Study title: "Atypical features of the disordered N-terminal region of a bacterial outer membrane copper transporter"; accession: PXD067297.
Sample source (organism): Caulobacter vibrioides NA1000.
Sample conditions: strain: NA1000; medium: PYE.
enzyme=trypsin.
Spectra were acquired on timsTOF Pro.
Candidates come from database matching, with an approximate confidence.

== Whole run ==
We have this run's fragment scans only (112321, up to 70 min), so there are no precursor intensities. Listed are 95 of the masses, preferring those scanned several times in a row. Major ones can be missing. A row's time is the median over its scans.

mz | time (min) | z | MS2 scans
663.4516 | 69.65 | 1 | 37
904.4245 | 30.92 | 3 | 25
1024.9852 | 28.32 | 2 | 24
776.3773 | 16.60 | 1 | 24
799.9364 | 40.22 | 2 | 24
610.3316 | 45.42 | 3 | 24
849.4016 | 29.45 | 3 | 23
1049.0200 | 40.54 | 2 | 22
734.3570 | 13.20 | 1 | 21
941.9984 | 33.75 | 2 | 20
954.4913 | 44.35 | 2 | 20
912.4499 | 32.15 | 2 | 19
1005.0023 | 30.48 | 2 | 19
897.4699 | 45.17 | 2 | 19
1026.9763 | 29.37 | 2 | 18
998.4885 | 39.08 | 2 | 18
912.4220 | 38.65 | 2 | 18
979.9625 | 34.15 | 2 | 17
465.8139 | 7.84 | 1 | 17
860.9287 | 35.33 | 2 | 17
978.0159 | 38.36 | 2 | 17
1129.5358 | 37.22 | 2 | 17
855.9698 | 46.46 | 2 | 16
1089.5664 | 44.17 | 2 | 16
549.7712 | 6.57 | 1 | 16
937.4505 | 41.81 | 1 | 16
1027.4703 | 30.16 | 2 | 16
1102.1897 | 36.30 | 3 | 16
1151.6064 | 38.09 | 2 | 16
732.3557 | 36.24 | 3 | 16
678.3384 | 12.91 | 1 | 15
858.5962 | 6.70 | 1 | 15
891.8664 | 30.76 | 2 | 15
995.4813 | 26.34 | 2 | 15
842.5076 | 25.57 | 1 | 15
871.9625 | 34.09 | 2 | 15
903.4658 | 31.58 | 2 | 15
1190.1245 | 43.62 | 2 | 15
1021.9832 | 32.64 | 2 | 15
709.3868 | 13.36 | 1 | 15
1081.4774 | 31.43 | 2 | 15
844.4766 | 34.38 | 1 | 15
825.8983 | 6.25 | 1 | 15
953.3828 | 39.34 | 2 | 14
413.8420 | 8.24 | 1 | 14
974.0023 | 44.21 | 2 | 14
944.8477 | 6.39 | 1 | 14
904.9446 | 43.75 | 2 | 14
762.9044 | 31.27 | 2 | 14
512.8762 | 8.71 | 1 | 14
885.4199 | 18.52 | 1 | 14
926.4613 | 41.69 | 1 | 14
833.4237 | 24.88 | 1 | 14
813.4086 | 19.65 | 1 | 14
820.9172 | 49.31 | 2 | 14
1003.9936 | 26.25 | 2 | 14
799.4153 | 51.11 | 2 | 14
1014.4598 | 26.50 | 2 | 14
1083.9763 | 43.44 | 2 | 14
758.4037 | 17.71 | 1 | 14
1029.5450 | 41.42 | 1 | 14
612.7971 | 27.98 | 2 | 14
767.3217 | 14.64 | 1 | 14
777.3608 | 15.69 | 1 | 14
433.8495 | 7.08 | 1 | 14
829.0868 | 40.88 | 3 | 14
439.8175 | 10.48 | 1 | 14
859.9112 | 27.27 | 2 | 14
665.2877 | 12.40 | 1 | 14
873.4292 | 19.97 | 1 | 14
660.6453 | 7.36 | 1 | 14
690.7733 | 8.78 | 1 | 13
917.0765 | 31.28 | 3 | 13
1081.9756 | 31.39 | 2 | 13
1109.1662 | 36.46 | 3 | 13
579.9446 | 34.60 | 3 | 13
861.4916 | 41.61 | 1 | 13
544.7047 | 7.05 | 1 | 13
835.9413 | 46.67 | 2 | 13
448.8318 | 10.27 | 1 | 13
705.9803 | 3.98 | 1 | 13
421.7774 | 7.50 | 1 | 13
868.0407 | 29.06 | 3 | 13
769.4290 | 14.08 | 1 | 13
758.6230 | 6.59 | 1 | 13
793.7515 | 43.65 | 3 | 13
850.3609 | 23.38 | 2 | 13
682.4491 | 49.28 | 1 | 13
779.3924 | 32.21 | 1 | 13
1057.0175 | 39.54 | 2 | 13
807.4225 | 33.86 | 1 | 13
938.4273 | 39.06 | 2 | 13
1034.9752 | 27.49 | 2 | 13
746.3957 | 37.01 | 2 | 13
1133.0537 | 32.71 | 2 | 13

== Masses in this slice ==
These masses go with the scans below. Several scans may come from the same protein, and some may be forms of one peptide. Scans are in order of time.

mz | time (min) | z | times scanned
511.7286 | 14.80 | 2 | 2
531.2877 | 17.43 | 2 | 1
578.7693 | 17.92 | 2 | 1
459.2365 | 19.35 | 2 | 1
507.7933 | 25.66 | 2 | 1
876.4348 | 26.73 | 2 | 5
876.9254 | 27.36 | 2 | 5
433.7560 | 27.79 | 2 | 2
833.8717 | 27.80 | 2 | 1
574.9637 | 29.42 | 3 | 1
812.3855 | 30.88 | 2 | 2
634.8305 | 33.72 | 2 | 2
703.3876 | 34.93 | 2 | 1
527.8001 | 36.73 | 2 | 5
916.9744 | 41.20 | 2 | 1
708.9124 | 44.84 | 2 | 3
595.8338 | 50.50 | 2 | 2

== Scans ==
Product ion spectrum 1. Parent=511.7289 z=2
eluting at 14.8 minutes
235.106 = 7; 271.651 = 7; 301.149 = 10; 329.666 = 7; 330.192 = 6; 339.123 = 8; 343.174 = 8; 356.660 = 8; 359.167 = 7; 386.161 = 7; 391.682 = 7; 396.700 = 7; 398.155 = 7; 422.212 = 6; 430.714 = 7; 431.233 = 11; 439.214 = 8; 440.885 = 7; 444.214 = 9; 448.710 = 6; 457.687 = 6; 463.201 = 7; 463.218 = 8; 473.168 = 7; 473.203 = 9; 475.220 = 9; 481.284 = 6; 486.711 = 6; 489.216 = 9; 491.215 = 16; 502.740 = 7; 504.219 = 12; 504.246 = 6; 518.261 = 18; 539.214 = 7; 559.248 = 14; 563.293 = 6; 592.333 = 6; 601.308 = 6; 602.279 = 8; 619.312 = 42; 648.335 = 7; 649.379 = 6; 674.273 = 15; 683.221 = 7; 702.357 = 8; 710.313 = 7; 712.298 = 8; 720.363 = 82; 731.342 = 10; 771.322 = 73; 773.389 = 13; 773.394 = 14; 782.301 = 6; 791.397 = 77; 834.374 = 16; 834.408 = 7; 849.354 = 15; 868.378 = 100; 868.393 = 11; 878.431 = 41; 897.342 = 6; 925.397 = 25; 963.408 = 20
Assigned peaks: 444.214 -> y(4), 559.248 -> y(5) +D, 674.273 -> y(6) +D, 771.322 -> y(7) +P, 386.161 -> y(7) 2+, 868.378 -> y(8) +P, 925.397 -> y(9) +G, 463.201 -> y(9) 2+
Peptide call: PGPPDDDGPR, 0.99
From: EF-hand domain protein (CCNA_01238, A0A0H3C8Y9)

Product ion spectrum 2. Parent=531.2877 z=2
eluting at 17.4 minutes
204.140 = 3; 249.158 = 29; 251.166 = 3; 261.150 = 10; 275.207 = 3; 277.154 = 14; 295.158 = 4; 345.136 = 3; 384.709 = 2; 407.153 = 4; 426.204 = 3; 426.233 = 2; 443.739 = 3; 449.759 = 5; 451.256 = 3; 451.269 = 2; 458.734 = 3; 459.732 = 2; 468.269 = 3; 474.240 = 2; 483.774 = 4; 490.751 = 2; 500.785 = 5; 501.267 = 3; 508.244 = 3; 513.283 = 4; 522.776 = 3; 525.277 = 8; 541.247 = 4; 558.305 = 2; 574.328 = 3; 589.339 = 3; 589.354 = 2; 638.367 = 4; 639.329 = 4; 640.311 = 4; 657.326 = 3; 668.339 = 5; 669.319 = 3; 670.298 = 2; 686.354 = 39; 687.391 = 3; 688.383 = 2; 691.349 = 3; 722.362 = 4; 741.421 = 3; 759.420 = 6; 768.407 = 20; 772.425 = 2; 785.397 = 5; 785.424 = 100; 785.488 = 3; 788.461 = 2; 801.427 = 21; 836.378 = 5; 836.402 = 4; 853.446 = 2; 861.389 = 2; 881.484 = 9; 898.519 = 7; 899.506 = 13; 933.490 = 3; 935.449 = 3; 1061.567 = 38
Assigned peaks: 686.354 -> y(6), 785.424 -> y(7) +V, 898.519 -> y(8) +L, 449.759 -> y(8) 2+, 277.154 -> b(2) +YL, 589.339 -> b(5) +VGR, 801.427 -> b(7) +PD, 668.339 -> y(6)-H2O, 669.319 -> y(6)-NH3, 768.407 -> y(7)-NH3, 384.709 -> y(7)-NH3 2+, 881.484 -> y(8)-NH3, 249.158 -> a(2), 522.776 -> p-NH3 2+, 1061.567 -> p
Peptide call: YLVGRPDNK, 0.99
From: Lipoprotein (CCNA_02747, A0A0H3CD03)

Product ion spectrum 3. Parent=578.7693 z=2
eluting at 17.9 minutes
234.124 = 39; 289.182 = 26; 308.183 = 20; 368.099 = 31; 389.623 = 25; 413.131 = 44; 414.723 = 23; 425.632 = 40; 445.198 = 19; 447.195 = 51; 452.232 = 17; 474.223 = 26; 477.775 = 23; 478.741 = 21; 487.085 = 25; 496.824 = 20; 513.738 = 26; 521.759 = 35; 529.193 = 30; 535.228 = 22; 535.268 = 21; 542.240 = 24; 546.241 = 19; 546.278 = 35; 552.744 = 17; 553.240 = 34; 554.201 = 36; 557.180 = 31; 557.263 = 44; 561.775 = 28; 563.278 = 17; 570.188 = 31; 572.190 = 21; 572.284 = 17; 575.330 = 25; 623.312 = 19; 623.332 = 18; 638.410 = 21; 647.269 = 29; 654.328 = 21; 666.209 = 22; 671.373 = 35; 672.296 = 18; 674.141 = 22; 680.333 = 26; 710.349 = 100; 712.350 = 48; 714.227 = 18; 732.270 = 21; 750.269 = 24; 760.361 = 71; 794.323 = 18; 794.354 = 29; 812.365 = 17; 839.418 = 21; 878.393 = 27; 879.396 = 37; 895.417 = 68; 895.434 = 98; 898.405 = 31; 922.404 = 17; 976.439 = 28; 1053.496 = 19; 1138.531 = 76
Assigned peaks: 289.182 -> y(3) +AAK, 623.312 -> y(6) +NYG, 710.349 -> y(7) +S, 895.434 -> y(9) +GQ, 521.759 -> y(10) 2+ +F, 447.195 -> b(4), 878.393 -> y(9)-NH3, 794.323 -> b(7)-NH3, 234.124 -> a(2)
Peptide call: NFGQSNYGAAK, 0.98
From: Short-chain alcohol dehydrogenase (CCNA_02178, A0A0H3C9R0)

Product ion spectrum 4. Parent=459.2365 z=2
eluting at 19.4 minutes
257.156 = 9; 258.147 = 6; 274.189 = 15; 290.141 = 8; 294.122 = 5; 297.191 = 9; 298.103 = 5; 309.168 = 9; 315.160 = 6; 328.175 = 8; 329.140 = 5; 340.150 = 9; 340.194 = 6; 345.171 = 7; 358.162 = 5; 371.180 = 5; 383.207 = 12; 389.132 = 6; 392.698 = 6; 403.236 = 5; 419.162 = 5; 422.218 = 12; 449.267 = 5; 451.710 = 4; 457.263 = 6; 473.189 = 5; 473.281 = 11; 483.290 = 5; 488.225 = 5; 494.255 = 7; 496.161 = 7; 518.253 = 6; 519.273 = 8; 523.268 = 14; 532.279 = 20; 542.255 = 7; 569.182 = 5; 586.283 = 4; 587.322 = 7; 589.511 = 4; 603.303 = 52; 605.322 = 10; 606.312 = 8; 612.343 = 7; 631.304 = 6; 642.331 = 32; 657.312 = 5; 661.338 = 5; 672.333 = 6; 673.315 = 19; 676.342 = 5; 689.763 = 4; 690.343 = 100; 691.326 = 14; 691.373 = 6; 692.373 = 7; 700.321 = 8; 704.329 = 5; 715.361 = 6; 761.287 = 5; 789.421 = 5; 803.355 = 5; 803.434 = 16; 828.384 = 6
Assigned peaks: 274.189 -> y(2) +VR, 403.236 -> y(3) +E, 532.279 -> y(4) +E, 603.303 -> y(5) +A, 690.343 -> y(6) +S, 803.434 -> y(7) +L, 315.160 -> b(4), 257.156 -> y(2)-NH3, 586.283 -> y(5)-NH3, 672.333 -> y(6)-H2O, 673.315 -> y(6)-NH3, 422.218 -> y(8)-NH3 2+, 258.147 -> int(GLS), 340.150 -> int(EEV-H2O), 358.162 -> int(EEV)
Peptide call: GGLSAEEVR, 0.99
From: Short-chain alcohol dehydrogenase (CCNA_02178, A0A0H3C9R0)

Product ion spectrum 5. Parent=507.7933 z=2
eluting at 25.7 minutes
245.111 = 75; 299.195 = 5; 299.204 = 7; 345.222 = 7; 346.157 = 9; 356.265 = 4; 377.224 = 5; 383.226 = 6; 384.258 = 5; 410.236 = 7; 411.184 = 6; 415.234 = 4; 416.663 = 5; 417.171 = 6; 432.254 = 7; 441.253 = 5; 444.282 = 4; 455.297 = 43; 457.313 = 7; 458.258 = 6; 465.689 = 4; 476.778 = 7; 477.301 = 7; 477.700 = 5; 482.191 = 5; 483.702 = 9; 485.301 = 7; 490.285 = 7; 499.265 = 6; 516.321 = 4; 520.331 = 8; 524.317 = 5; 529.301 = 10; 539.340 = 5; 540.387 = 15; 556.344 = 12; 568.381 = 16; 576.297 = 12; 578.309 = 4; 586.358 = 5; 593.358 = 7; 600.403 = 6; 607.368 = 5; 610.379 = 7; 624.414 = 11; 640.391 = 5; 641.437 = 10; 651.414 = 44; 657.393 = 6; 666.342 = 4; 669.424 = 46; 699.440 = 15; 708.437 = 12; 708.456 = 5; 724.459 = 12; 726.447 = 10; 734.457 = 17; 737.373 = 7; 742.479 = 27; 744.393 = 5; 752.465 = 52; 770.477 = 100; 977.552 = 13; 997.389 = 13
Assigned peaks: 245.111 -> y(2) +PE, 346.157 -> y(3) +T, 384.258 -> b(4), 455.297 -> b(5) +A, 568.381 -> b(6) +L, 669.424 -> b(7) +T, 770.477 -> b(8) +T, 651.414 -> b(7)-H2O, 752.465 -> b(8)-H2O, 377.224 -> b(8)-NH3 2+, 356.265 -> a(4), 742.479 -> a(8)
Peptide call: KLAAALTTPE, 0.99
From: Lipoprotein (CCNA_02747, A0A0H3CD03)

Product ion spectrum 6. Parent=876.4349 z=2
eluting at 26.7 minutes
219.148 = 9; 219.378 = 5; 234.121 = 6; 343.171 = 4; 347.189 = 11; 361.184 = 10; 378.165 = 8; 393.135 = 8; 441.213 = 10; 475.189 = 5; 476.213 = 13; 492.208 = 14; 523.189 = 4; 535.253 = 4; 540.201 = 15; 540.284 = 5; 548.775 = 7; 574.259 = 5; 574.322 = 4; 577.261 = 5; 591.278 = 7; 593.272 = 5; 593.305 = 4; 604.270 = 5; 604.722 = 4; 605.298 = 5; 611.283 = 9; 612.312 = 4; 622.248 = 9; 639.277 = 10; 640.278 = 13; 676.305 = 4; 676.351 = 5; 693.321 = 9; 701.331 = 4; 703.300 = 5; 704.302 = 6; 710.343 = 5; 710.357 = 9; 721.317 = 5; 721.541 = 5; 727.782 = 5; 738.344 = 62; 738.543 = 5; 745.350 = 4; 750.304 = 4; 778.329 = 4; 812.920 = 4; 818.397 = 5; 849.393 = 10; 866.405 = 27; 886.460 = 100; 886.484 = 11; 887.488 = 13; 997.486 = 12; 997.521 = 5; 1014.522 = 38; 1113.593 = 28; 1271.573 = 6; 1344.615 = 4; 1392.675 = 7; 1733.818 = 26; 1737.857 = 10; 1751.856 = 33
Assigned peaks: 347.189 -> y(3) +AEK, 574.322 -> y(5) +QV, 886.460 -> y(8) +PNT, 1014.522 -> y(9) +Q, 1113.593 -> y(10) +V, 361.184 -> b(3) +VFN, 476.213 -> b(4) +D, 639.277 -> b(5) +Y, 738.344 -> b(6) +V, 866.405 -> b(7) +Q, 997.486 -> y(9)-NH3, 343.171 -> b(3)-H2O, 622.248 -> b(5)-NH3, 721.317 -> b(6)-NH3, 219.148 -> a(2), 611.283 -> a(5), 1751.856 -> p, 378.165 -> int(DYV), 492.208 -> int(NDYV)
Peptide call: VFNDYVQPNTQVAEK, 0.99
From: Lipoprotein (CCNA_02747, A0A0H3CD03)

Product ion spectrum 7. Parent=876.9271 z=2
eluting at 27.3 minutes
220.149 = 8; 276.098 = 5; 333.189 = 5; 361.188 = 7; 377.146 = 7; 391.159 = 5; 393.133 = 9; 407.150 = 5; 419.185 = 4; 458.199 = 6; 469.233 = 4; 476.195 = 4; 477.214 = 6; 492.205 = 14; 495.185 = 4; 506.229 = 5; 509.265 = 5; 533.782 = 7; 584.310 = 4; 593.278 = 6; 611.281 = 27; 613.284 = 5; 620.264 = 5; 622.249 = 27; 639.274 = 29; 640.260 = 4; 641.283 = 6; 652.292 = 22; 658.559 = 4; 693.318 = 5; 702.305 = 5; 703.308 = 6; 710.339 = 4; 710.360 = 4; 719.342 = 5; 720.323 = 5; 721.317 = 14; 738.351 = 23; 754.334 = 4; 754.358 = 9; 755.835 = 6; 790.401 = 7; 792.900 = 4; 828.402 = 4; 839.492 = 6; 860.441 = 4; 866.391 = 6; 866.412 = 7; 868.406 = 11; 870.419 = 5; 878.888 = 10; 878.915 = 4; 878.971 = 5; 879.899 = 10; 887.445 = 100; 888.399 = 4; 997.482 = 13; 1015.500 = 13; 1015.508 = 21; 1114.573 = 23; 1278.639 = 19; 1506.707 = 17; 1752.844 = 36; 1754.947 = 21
Against scan 6, this peptide measures about 0.98 Da heavier. Shared peaks include that scan's b(3), b(5), b(6) and b(7). Shifted by that mass: that scan's y(8) to 887.445, y(9) to 1015.508, y(10) to 1114.573.
Assigned peaks: 790.401 -> y(7), 887.445 -> y(8) +P, 1015.508 -> y(9) +Q, 1114.573 -> y(10) +V, 1506.707 -> y(13) +NDY, 361.188 -> b(3) +VFN, 639.274 -> b(5) +DY, 738.351 -> b(6) +V, 866.412 -> b(7) +Q, 870.419 -> y(8)-NH3, 997.482 -> y(9)-H2O, 458.199 -> b(4)-H2O, 622.249 -> b(5)-NH3, 720.323 -> b(6)-H2O, 721.317 -> b(6)-NH3, 333.189 -> a(3), 611.281 -> a(5), 868.406 -> p-NH3 2+, 1752.844 -> p, 377.146 -> int(FND), 506.229 -> int(DYVQ)
Peptide call: VFNDYVQPNTQ(deam)VAEK, 0.60 or VFNDYVQPN(deam)TQVAEK, 0.10
These differ only in where the modification sits.
From: Lipoprotein (CCNA_02747, A0A0H3CD03), if the peptide is right

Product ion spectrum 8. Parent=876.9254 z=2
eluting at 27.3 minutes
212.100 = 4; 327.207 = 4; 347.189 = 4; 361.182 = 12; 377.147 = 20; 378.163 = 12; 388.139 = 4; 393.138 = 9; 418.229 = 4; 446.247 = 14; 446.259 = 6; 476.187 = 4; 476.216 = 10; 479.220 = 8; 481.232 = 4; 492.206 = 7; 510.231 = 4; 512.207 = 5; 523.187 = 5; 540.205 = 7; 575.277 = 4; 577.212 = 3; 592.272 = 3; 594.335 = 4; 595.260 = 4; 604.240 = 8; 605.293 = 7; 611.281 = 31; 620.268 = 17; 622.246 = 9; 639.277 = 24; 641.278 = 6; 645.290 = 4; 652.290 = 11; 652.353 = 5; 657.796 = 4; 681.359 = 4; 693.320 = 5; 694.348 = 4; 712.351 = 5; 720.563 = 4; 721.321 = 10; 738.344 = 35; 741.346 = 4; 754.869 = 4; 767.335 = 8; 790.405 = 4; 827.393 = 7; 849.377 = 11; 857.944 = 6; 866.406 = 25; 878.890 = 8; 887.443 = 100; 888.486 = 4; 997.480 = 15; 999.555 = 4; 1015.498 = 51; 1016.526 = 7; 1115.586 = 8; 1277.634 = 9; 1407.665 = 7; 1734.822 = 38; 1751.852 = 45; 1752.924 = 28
Relative to scan 6, this peptide measures about 0.98 Da heavier. The peaks in common include that scan's b(3), b(4), b(5), b(6), b(7) and y(3). Moved by the same mass: that scan's y(8) to 887.443, y(9) to 1015.498.
Assigned peaks: 347.189 -> y(3) +AEK, 446.259 -> y(4) +V, 790.405 -> y(7) +NTQ(deam), 887.443 -> y(8) +P, 1015.498 -> y(9) +Q, 1277.634 -> y(11) +YV, 827.393 -> y(14) 2+ +FND, 361.182 -> b(3) +VFN, 476.216 -> b(4) +D, 639.277 -> b(5) +Y, 738.344 -> b(6) +V, 866.406 -> b(7) +Q, 997.480 -> y(9)-H2O, 622.246 -> b(5)-NH3, 721.321 -> b(6)-NH3, 849.377 -> b(7)-NH3, 611.281 -> a(5), 212.100 -> int(PN), 377.147 -> int(FND), 378.163 -> int(DYV), 393.138 -> int(NDY), 492.206 -> int(NDYV), 540.205 -> int(FNDY)
Peptide call: VFNDYVQPNTQ(deam)VAEK, 0.65 or VFNDYVQPN(deam)TQVAEK, 0.30
These differ only in where the modification sits.
From: Lipoprotein (CCNA_02747, A0A0H3CD03)

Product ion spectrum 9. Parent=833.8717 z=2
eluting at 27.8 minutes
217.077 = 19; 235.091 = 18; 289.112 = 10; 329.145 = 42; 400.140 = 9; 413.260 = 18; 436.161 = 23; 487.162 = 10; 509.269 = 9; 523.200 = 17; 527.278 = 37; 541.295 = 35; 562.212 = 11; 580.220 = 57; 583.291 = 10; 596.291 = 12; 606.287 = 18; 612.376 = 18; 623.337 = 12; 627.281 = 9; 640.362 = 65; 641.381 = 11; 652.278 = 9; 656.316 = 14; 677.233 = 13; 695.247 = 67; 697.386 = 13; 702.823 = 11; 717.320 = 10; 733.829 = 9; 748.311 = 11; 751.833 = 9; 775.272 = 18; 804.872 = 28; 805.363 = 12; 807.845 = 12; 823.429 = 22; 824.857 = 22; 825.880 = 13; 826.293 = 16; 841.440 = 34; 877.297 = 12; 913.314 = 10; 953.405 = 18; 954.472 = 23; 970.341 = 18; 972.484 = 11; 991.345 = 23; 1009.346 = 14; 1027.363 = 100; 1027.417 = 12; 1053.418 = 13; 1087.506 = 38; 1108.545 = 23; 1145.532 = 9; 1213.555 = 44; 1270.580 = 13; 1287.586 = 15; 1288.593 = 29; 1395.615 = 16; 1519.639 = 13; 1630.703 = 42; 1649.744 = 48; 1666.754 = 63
Assigned peaks: 235.091 -> y(2) +SE, 436.161 -> y(5) +GGS, 523.200 -> y(6) +S, 580.220 -> y(7) +G, 695.247 -> y(8) +D, 826.293 -> y(9) +M, 913.314 -> y(10) +S, 970.341 -> y(11) +G, 1027.363 -> y(12) +G, 527.278 -> b(5), 640.362 -> b(6) +L, 697.386 -> b(7) +G, 841.440 -> b(9) +GS, 972.484 -> b(10) +M, 1087.506 -> b(11) +D, 1288.593 -> b(14) +GSG, 1519.639 -> b(17) +GSS, 562.212 -> y(7)-H2O, 677.233 -> y(8)-H2O, 1009.346 -> y(12)-H2O, 509.269 -> b(5)-H2O, 623.337 -> b(6)-NH3, 823.429 -> b(9)-H2O, 954.472 -> b(10)-H2O, 1213.555 -> b(13)-H2O, 1270.580 -> b(14)-H2O, 824.857 -> p-H2O 2+, 289.112 -> int(SGGS), 329.145 -> int(VND)
Peptide call: VVVNDLGGSMDGSGGSSE, 0.90
From: Short-chain alcohol dehydrogenase (CCNA_02178, A0A0H3C9R0)

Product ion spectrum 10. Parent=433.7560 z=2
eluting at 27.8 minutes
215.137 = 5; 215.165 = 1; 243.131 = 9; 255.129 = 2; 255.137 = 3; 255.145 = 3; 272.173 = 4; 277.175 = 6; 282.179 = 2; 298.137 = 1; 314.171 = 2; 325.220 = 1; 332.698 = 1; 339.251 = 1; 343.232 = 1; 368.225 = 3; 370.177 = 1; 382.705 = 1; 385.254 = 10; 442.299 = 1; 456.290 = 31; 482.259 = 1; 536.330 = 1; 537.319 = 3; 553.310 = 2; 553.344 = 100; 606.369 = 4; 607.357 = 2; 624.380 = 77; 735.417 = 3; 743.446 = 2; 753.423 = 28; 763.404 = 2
Assigned peaks: 272.173 -> y(2) +PR, 385.254 -> y(3) +L, 456.290 -> y(4) +A, 553.344 -> y(5) +P, 277.175 -> y(5) 2+, 624.380 -> y(6) +A, 753.423 -> y(7) +E, 243.131 -> b(2) +LE, 314.171 -> b(3) +A, 482.259 -> b(5) +PA, 255.145 -> y(2)-NH3, 368.225 -> y(3)-NH3, 607.357 -> y(6)-NH3, 735.417 -> y(7)-H2O, 215.137 -> a(2), 282.179 -> int(PAL), 298.137 -> int(EAP)
Peptide call: LEAPALPR, 0.99
From: Lipoprotein (CCNA_02747, A0A0H3CD03)

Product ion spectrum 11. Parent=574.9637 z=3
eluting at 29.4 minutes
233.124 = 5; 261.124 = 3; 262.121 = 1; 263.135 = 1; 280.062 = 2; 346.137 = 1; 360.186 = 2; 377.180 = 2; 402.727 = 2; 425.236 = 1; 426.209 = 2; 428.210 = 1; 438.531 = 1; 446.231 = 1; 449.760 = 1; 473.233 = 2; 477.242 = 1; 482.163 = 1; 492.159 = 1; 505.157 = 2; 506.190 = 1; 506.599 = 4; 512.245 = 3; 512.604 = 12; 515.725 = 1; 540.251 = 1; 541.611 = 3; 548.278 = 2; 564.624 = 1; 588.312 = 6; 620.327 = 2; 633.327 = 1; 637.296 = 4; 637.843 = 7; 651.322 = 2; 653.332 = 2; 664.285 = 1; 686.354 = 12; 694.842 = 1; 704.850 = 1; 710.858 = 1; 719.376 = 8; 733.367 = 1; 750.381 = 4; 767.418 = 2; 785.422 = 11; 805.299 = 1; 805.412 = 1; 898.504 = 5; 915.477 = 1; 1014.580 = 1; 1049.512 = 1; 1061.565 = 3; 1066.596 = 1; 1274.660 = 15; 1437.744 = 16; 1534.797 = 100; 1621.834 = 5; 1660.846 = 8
Relative to scan 2, the neutral mass is about 661.31 Da heavier. Recurring here: scan 2's y(6), y(7), y(8) and y(8) 2+.
Assigned peaks: 473.233 -> y(4), 686.354 -> y(6) +GR, 785.422 -> y(7) +V, 898.504 -> y(8) +L, 449.760 -> y(8) 2+, 1061.565 -> y(9) +Y, 588.312 -> y(10) 2+ +N, 637.843 -> y(11) 2+ +V, 1437.744 -> y(12) +Y, 719.376 -> y(12) 2+, 1534.797 -> y(13) +P, 1621.834 -> y(14) +S, 548.278 -> b(5), 767.418 -> y(7)-H2O, 710.858 -> y(12)-NH3 2+, 261.124 -> int(PY), 377.180 -> int(YVN), 426.209 -> int(GRPD), 637.296 -> int(PYVNY), 750.381 -> int(PYVNYL)
Peptide call: TSPYVNYLVGRPDNK, 0.99
From: Lipoprotein (CCNA_02747, A0A0H3CD03)

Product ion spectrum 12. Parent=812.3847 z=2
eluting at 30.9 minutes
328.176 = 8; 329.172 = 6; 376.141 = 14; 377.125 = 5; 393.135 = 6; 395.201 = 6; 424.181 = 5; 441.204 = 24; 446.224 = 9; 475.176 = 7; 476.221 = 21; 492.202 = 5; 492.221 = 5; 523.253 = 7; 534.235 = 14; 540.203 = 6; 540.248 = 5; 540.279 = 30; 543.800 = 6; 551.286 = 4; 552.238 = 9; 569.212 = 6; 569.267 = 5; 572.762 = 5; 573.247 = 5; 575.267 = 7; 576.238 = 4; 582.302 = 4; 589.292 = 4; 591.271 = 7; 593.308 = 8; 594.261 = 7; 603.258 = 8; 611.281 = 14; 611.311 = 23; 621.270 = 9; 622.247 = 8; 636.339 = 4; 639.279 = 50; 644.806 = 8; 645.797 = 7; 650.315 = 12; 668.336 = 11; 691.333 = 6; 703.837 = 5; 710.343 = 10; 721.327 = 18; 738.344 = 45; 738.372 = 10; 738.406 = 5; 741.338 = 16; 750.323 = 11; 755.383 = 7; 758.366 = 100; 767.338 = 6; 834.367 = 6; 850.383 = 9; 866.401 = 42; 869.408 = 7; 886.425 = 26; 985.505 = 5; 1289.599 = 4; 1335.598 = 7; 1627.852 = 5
Against scan 6, the neutral mass is about 128.10 Da lighter. Shared peaks include scan 6's b(5), b(6) and b(7). Shifted by that mass: that scan's y(5) to 446.224 (y(4) here), y(8) to 758.366 (y(7) here), y(9) to 886.425 (y(8) here), y(10) to 985.505 (y(9) here).
Assigned peaks: 446.224 -> y(4), 758.366 -> y(7) +PNT, 886.425 -> y(8) +Q, 985.505 -> y(9) +V, 639.279 -> b(5), 738.344 -> b(6) +V, 866.401 -> b(7) +Q, 741.338 -> y(7)-NH3, 869.408 -> y(8)-NH3, 621.270 -> b(5)-H2O, 622.247 -> b(5)-NH3, 721.327 -> b(6)-NH3, 611.281 -> a(5), 540.279 -> int(PNTQV), 611.311 -> int(PNTQVA)
Peptide call: VFNDYVQPNTQVAE, 0.90
From: Lipoprotein (CCNA_02747, A0A0H3CD03)

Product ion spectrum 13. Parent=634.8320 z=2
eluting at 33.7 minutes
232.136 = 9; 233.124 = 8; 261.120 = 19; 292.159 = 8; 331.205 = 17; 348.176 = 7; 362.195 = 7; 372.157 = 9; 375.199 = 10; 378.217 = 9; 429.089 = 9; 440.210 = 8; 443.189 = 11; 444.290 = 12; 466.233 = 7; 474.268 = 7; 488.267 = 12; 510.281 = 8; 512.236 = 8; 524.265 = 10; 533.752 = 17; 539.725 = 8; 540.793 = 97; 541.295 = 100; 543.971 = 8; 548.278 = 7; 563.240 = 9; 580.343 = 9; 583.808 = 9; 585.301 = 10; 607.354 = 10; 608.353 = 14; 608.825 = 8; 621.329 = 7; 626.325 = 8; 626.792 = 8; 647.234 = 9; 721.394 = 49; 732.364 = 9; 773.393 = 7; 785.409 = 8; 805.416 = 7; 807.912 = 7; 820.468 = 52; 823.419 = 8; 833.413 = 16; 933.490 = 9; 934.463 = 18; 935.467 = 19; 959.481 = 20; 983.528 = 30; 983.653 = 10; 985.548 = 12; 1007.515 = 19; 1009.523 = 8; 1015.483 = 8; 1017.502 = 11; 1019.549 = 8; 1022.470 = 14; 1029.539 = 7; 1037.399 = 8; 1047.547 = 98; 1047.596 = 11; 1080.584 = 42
Compared with scan 11, the neutral mass is about 454.22 Da lighter. Recurring here: that scan's b(5). Shifted by that mass: that scan's y(6) to 232.136 (y(2) here), y(7) to 331.205 (y(3) here), y(8) to 444.290 (y(4) here), y(9) to 607.354 (y(5) here), y(12) to 983.528 (y(8) here).
Assigned peaks: 232.136 -> y(2) +GR, 331.205 -> y(3) +V, 444.290 -> y(4) +L, 607.354 -> y(5) +Y, 721.394 -> y(6) +N, 820.468 -> y(7) +V, 983.528 -> y(8) +Y, 1080.584 -> y(9) +P, 540.793 -> y(9) 2+, 548.278 -> b(5), 626.325 -> p-NH3 2+, 541.295 -> y(9) 2+ iso1
Peptide call: TSPYVNYLVGR, 0.99
From: Lipoprotein (CCNA_02747, A0A0H3CD03)

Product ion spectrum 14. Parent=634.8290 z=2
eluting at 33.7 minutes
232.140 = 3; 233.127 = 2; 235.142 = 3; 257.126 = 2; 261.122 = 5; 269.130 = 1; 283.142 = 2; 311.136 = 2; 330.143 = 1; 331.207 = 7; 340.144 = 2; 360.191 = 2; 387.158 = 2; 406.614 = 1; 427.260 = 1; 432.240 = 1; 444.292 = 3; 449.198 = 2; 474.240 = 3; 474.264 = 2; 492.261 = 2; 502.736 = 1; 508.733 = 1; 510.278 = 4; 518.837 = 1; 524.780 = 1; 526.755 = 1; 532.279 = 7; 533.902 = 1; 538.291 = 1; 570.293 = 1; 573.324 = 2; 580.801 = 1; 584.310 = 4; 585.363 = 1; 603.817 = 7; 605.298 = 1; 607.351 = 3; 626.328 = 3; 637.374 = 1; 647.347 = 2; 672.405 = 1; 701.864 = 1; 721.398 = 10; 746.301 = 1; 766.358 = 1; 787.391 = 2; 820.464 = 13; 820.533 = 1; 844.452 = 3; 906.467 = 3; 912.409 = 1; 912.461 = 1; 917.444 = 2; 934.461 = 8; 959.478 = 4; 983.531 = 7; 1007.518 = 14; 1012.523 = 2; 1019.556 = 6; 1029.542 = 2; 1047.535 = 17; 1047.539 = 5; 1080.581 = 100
Same precursor as scan 13 and at about the same time. Recurring here: that scan's y(2), y(3), y(4), y(5), y(6), y(7), y(8) and y(9).
Assigned peaks: 232.140 -> y(2) +GR, 331.207 -> y(3) +V, 444.292 -> y(4) +L, 607.351 -> y(5) +Y, 721.398 -> y(6) +N, 820.464 -> y(7) +V, 983.531 -> y(8) +Y, 492.261 -> y(8) 2+, 1080.581 -> y(9) +P, 584.310 -> y(10) 2+ +S, 449.198 -> b(4), 427.260 -> y(4)-NH3, 532.279 -> y(9)-NH3 2+, 626.328 -> p-NH3 2+, 233.127 -> int(PY-CO), 261.122 -> int(PY), 360.191 -> int(PYV)
Peptide call: TSPYVNYLVGR, 0.99
From: Lipoprotein (CCNA_02747, A0A0H3CD03)

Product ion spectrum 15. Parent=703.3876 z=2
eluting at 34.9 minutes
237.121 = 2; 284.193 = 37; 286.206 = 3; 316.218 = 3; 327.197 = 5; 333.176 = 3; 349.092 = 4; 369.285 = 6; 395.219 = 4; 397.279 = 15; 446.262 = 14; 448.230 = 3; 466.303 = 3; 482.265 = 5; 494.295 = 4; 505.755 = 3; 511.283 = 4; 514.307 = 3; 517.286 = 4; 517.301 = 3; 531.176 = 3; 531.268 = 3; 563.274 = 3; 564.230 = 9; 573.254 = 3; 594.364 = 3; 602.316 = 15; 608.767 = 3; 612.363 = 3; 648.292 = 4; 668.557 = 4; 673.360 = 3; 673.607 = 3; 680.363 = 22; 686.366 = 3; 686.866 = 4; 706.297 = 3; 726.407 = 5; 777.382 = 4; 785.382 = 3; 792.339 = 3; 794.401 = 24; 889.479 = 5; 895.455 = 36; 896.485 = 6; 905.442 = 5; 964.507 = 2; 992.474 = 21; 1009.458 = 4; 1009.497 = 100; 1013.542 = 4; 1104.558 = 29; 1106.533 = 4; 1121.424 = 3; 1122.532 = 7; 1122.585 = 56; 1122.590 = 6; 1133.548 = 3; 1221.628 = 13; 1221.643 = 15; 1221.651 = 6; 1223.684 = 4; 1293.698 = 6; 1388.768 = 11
Assigned peaks: 333.176 -> y(3) +DAK, 446.262 -> y(4) +L, 517.301 -> y(5) +A, 680.363 -> y(6) +Y, 794.401 -> y(7) +N, 895.455 -> y(8) +T, 448.230 -> y(8) 2+, 1009.497 -> y(9) +N, 1122.585 -> y(10) +I, 1221.651 -> y(11) +V, 284.193 -> b(3) +LAV, 397.279 -> b(4) +I, 612.363 -> b(6) +NT, 726.407 -> b(7) +N, 889.479 -> b(8) +Y, 777.382 -> y(7)-NH3, 992.474 -> y(9)-NH3, 1104.558 -> y(10)-H2O, 602.316 -> y(11)-H2O 2+, 494.295 -> b(5)-NH3, 594.364 -> b(6)-H2O, 369.285 -> a(4)
Peptide call: LAVINTNYALDAK, 0.99
From: Lipoprotein (CCNA_02747, A0A0H3CD03)

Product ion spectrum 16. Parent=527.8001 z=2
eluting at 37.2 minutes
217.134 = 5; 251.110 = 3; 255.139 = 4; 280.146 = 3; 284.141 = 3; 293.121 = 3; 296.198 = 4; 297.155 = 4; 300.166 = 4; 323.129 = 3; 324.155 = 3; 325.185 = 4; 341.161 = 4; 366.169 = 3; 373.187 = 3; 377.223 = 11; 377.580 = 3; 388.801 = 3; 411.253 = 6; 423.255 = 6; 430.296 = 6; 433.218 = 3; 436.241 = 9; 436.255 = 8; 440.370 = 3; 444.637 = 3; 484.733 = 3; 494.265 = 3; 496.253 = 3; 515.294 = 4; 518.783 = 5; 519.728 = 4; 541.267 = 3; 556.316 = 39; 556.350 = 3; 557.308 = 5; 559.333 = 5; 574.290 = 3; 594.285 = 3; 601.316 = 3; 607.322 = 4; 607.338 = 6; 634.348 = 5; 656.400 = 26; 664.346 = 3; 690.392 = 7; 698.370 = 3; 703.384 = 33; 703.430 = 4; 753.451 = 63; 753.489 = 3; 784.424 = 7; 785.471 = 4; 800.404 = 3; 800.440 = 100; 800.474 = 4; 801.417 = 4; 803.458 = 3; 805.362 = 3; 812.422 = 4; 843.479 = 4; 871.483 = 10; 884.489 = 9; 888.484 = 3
Assigned peaks: 430.296 -> y(4), 559.333 -> y(5) +E, 656.400 -> y(6) +P, 753.451 -> y(7) +P, 377.223 -> y(7) 2+, 884.489 -> y(8) +M, 496.253 -> b(5), 284.141 -> b(3)-H2O, 518.783 -> p-H2O 2+, 324.155 -> int(PPE), 607.338 -> int(PPEVLA)
Peptide call: GLMPPEVLAK, 0.98
From: Short-chain alcohol dehydrogenase (CCNA_02178, A0A0H3C9R0)

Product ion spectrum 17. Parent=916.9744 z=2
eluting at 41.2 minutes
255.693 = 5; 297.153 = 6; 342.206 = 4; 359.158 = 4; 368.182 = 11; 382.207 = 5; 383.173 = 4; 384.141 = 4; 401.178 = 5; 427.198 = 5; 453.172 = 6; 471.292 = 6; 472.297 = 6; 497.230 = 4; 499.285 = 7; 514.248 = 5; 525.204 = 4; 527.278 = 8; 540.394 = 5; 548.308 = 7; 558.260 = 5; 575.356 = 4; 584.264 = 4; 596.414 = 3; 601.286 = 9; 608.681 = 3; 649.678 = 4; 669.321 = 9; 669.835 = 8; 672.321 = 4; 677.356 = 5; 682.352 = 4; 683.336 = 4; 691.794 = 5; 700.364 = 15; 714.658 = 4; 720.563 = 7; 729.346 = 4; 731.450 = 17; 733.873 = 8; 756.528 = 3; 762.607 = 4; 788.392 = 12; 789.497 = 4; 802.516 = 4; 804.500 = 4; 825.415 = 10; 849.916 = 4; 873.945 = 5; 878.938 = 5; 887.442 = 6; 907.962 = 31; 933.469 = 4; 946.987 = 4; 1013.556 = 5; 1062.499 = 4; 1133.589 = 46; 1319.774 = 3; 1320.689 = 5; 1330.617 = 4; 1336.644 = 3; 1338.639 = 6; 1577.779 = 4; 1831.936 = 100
Assigned peaks: 575.356 -> y(5), 731.450 -> y(7) +GV, 1133.589 -> y(11), 1577.779 -> y(16), 601.286 -> b(7), 700.364 -> b(8) +V, 497.230 -> b(6)-NH3, 584.264 -> b(7)-NH3, 682.352 -> b(8)-H2O, 683.336 -> b(8)-NH3, 907.962 -> p-H2O 2+
Peptide call: AIANGSSVTDDAGVALMIK, 0.85
From: Short-chain alcohol dehydrogenase (CCNA_02178, A0A0H3C9R0)

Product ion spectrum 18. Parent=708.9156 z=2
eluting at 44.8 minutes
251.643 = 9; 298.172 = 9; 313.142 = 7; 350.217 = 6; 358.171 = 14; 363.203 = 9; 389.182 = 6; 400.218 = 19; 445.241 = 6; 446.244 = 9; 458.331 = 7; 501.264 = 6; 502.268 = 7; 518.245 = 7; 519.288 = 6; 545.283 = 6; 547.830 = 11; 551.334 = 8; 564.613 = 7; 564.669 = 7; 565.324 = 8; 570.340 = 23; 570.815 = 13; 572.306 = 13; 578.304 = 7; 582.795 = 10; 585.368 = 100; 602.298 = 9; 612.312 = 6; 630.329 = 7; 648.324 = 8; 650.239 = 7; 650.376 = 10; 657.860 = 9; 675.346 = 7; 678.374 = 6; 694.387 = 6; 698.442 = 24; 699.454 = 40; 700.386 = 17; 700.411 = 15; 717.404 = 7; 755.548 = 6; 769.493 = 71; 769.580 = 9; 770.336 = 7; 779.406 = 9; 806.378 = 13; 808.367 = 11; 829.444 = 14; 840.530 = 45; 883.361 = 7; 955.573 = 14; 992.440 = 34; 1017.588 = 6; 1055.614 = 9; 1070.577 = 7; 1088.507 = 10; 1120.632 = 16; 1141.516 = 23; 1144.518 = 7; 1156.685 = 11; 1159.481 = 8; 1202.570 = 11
Assigned peaks: 585.368 -> y(5), 769.493 -> y(7) +AL, 840.530 -> y(8) +A, 1055.614 -> y(10) +TN, 1156.685 -> y(11) +T, 648.324 -> b(6), 445.241 -> b(4)-H2O, 630.329 -> b(6)-H2O, 700.411 -> p-NH3 2+, 358.171 -> int(TNAA)
Peptide call: FLTTNAALPLTVR, 0.80
From: Putative auto-transporter adhesin head GIN domain-containing protein (CCNA_01303, A0A0H3C707), if the peptide is right

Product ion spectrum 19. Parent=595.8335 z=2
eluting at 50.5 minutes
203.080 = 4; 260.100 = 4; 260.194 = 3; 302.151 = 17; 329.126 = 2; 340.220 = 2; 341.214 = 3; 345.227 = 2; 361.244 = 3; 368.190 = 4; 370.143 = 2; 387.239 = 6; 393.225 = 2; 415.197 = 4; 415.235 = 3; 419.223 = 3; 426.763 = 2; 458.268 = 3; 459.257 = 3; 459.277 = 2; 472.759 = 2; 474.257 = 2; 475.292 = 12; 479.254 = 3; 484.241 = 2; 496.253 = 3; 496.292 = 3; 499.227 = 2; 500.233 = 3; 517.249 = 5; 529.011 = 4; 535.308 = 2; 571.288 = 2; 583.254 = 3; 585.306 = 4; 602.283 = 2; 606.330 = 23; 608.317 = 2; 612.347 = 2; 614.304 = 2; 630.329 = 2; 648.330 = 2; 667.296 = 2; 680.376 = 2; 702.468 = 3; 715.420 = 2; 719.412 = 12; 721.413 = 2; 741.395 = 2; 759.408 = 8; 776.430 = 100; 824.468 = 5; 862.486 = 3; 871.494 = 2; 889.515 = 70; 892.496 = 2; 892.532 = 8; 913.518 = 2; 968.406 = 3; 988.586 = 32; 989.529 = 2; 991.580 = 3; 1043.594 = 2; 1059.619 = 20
Assigned peaks: 260.194 -> y(2) +LK, 361.244 -> y(3) +T, 475.292 -> y(4) +N, 606.330 -> y(5) +M, 719.412 -> y(6) +L, 776.430 -> y(7) +G, 889.515 -> y(8) +L, 988.586 -> y(9) +V, 1059.619 -> y(10) +A, 302.151 -> b(3) +MAV, 415.235 -> b(4) +L, 759.408 -> y(7)-NH3, 871.494 -> y(8)-H2O, 387.239 -> a(4)
Peptide call: MAVLGLMNTLK, 0.99
From: Short-chain alcohol dehydrogenase (CCNA_02178, A0A0H3C9R0)

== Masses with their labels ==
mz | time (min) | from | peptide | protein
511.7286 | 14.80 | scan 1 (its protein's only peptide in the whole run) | PGPPDDDGPR | EF-hand domain protein (A0A0H3C8Y9) (rests on one peptide)
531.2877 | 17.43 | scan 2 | YLVGRPDNK | Lipoprotein (A0A0H3CD03)
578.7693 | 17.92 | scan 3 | NFGQSNYGAAK | Short-chain alcohol dehydrogenase (A0A0H3C9R0)
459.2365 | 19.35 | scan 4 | GGLSAEEVR | Short-chain alcohol dehydrogenase (A0A0H3C9R0)
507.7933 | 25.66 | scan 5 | KLAAALTTPE | Lipoprotein (A0A0H3CD03)
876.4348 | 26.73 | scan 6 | VFNDYVQPNTQVAEK | Lipoprotein (A0A0H3CD03)
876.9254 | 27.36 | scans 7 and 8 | VFNDYVQPNTQ(deam)VAEK (site uncertain) | Lipoprotein (A0A0H3CD03)
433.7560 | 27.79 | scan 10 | LEAPALPR | Lipoprotein (A0A0H3CD03)
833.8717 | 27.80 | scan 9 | VVVNDLGGSMDGSGGSSE | Short-chain alcohol dehydrogenase (A0A0H3C9R0)
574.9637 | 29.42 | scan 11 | TSPYVNYLVGRPDNK | Lipoprotein (A0A0H3CD03)
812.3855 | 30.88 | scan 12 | VFNDYVQPNTQVAE | Lipoprotein (A0A0H3CD03)
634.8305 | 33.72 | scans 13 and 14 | TSPYVNYLVGR | Lipoprotein (A0A0H3CD03)
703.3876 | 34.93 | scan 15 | LAVINTNYALDAK | Lipoprotein (A0A0H3CD03)
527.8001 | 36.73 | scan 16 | GLMPPEVLAK | Short-chain alcohol dehydrogenase (A0A0H3C9R0)
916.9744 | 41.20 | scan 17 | AIANGSSVTDDAGVALMIK | Short-chain alcohol dehydrogenase (A0A0H3C9R0)
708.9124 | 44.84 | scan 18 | FLTTNAALPLTVR (uncertain) | Putative auto-transporter adhesin head GIN domain-containing protein (A0A0H3C707), if the peptide is right
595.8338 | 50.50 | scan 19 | MAVLGLMNTLK | Short-chain alcohol dehydrogenase (A0A0H3C9R0)

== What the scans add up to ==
- Scans 2, 5, 6, 8, 10, 11, 12, 13, 14 and 15: 8 peptides of Lipoprotein (CCNA_02747, A0A0H3CD03). These scans cover residues 66-80, 183-190, 197-209, 223-237 and 244-253 of its 270 residues. Scan 7 may belong here too.
- Scans 3, 4, 9, 16, 17 and 19: 6 peptides of Short-chain alcohol dehydrogenase (CCNA_02178, A0A0H3C9R0). These scans cover residues 35-52, 68-86, 160-181, 205-214 and 261-269 of its 301 residues.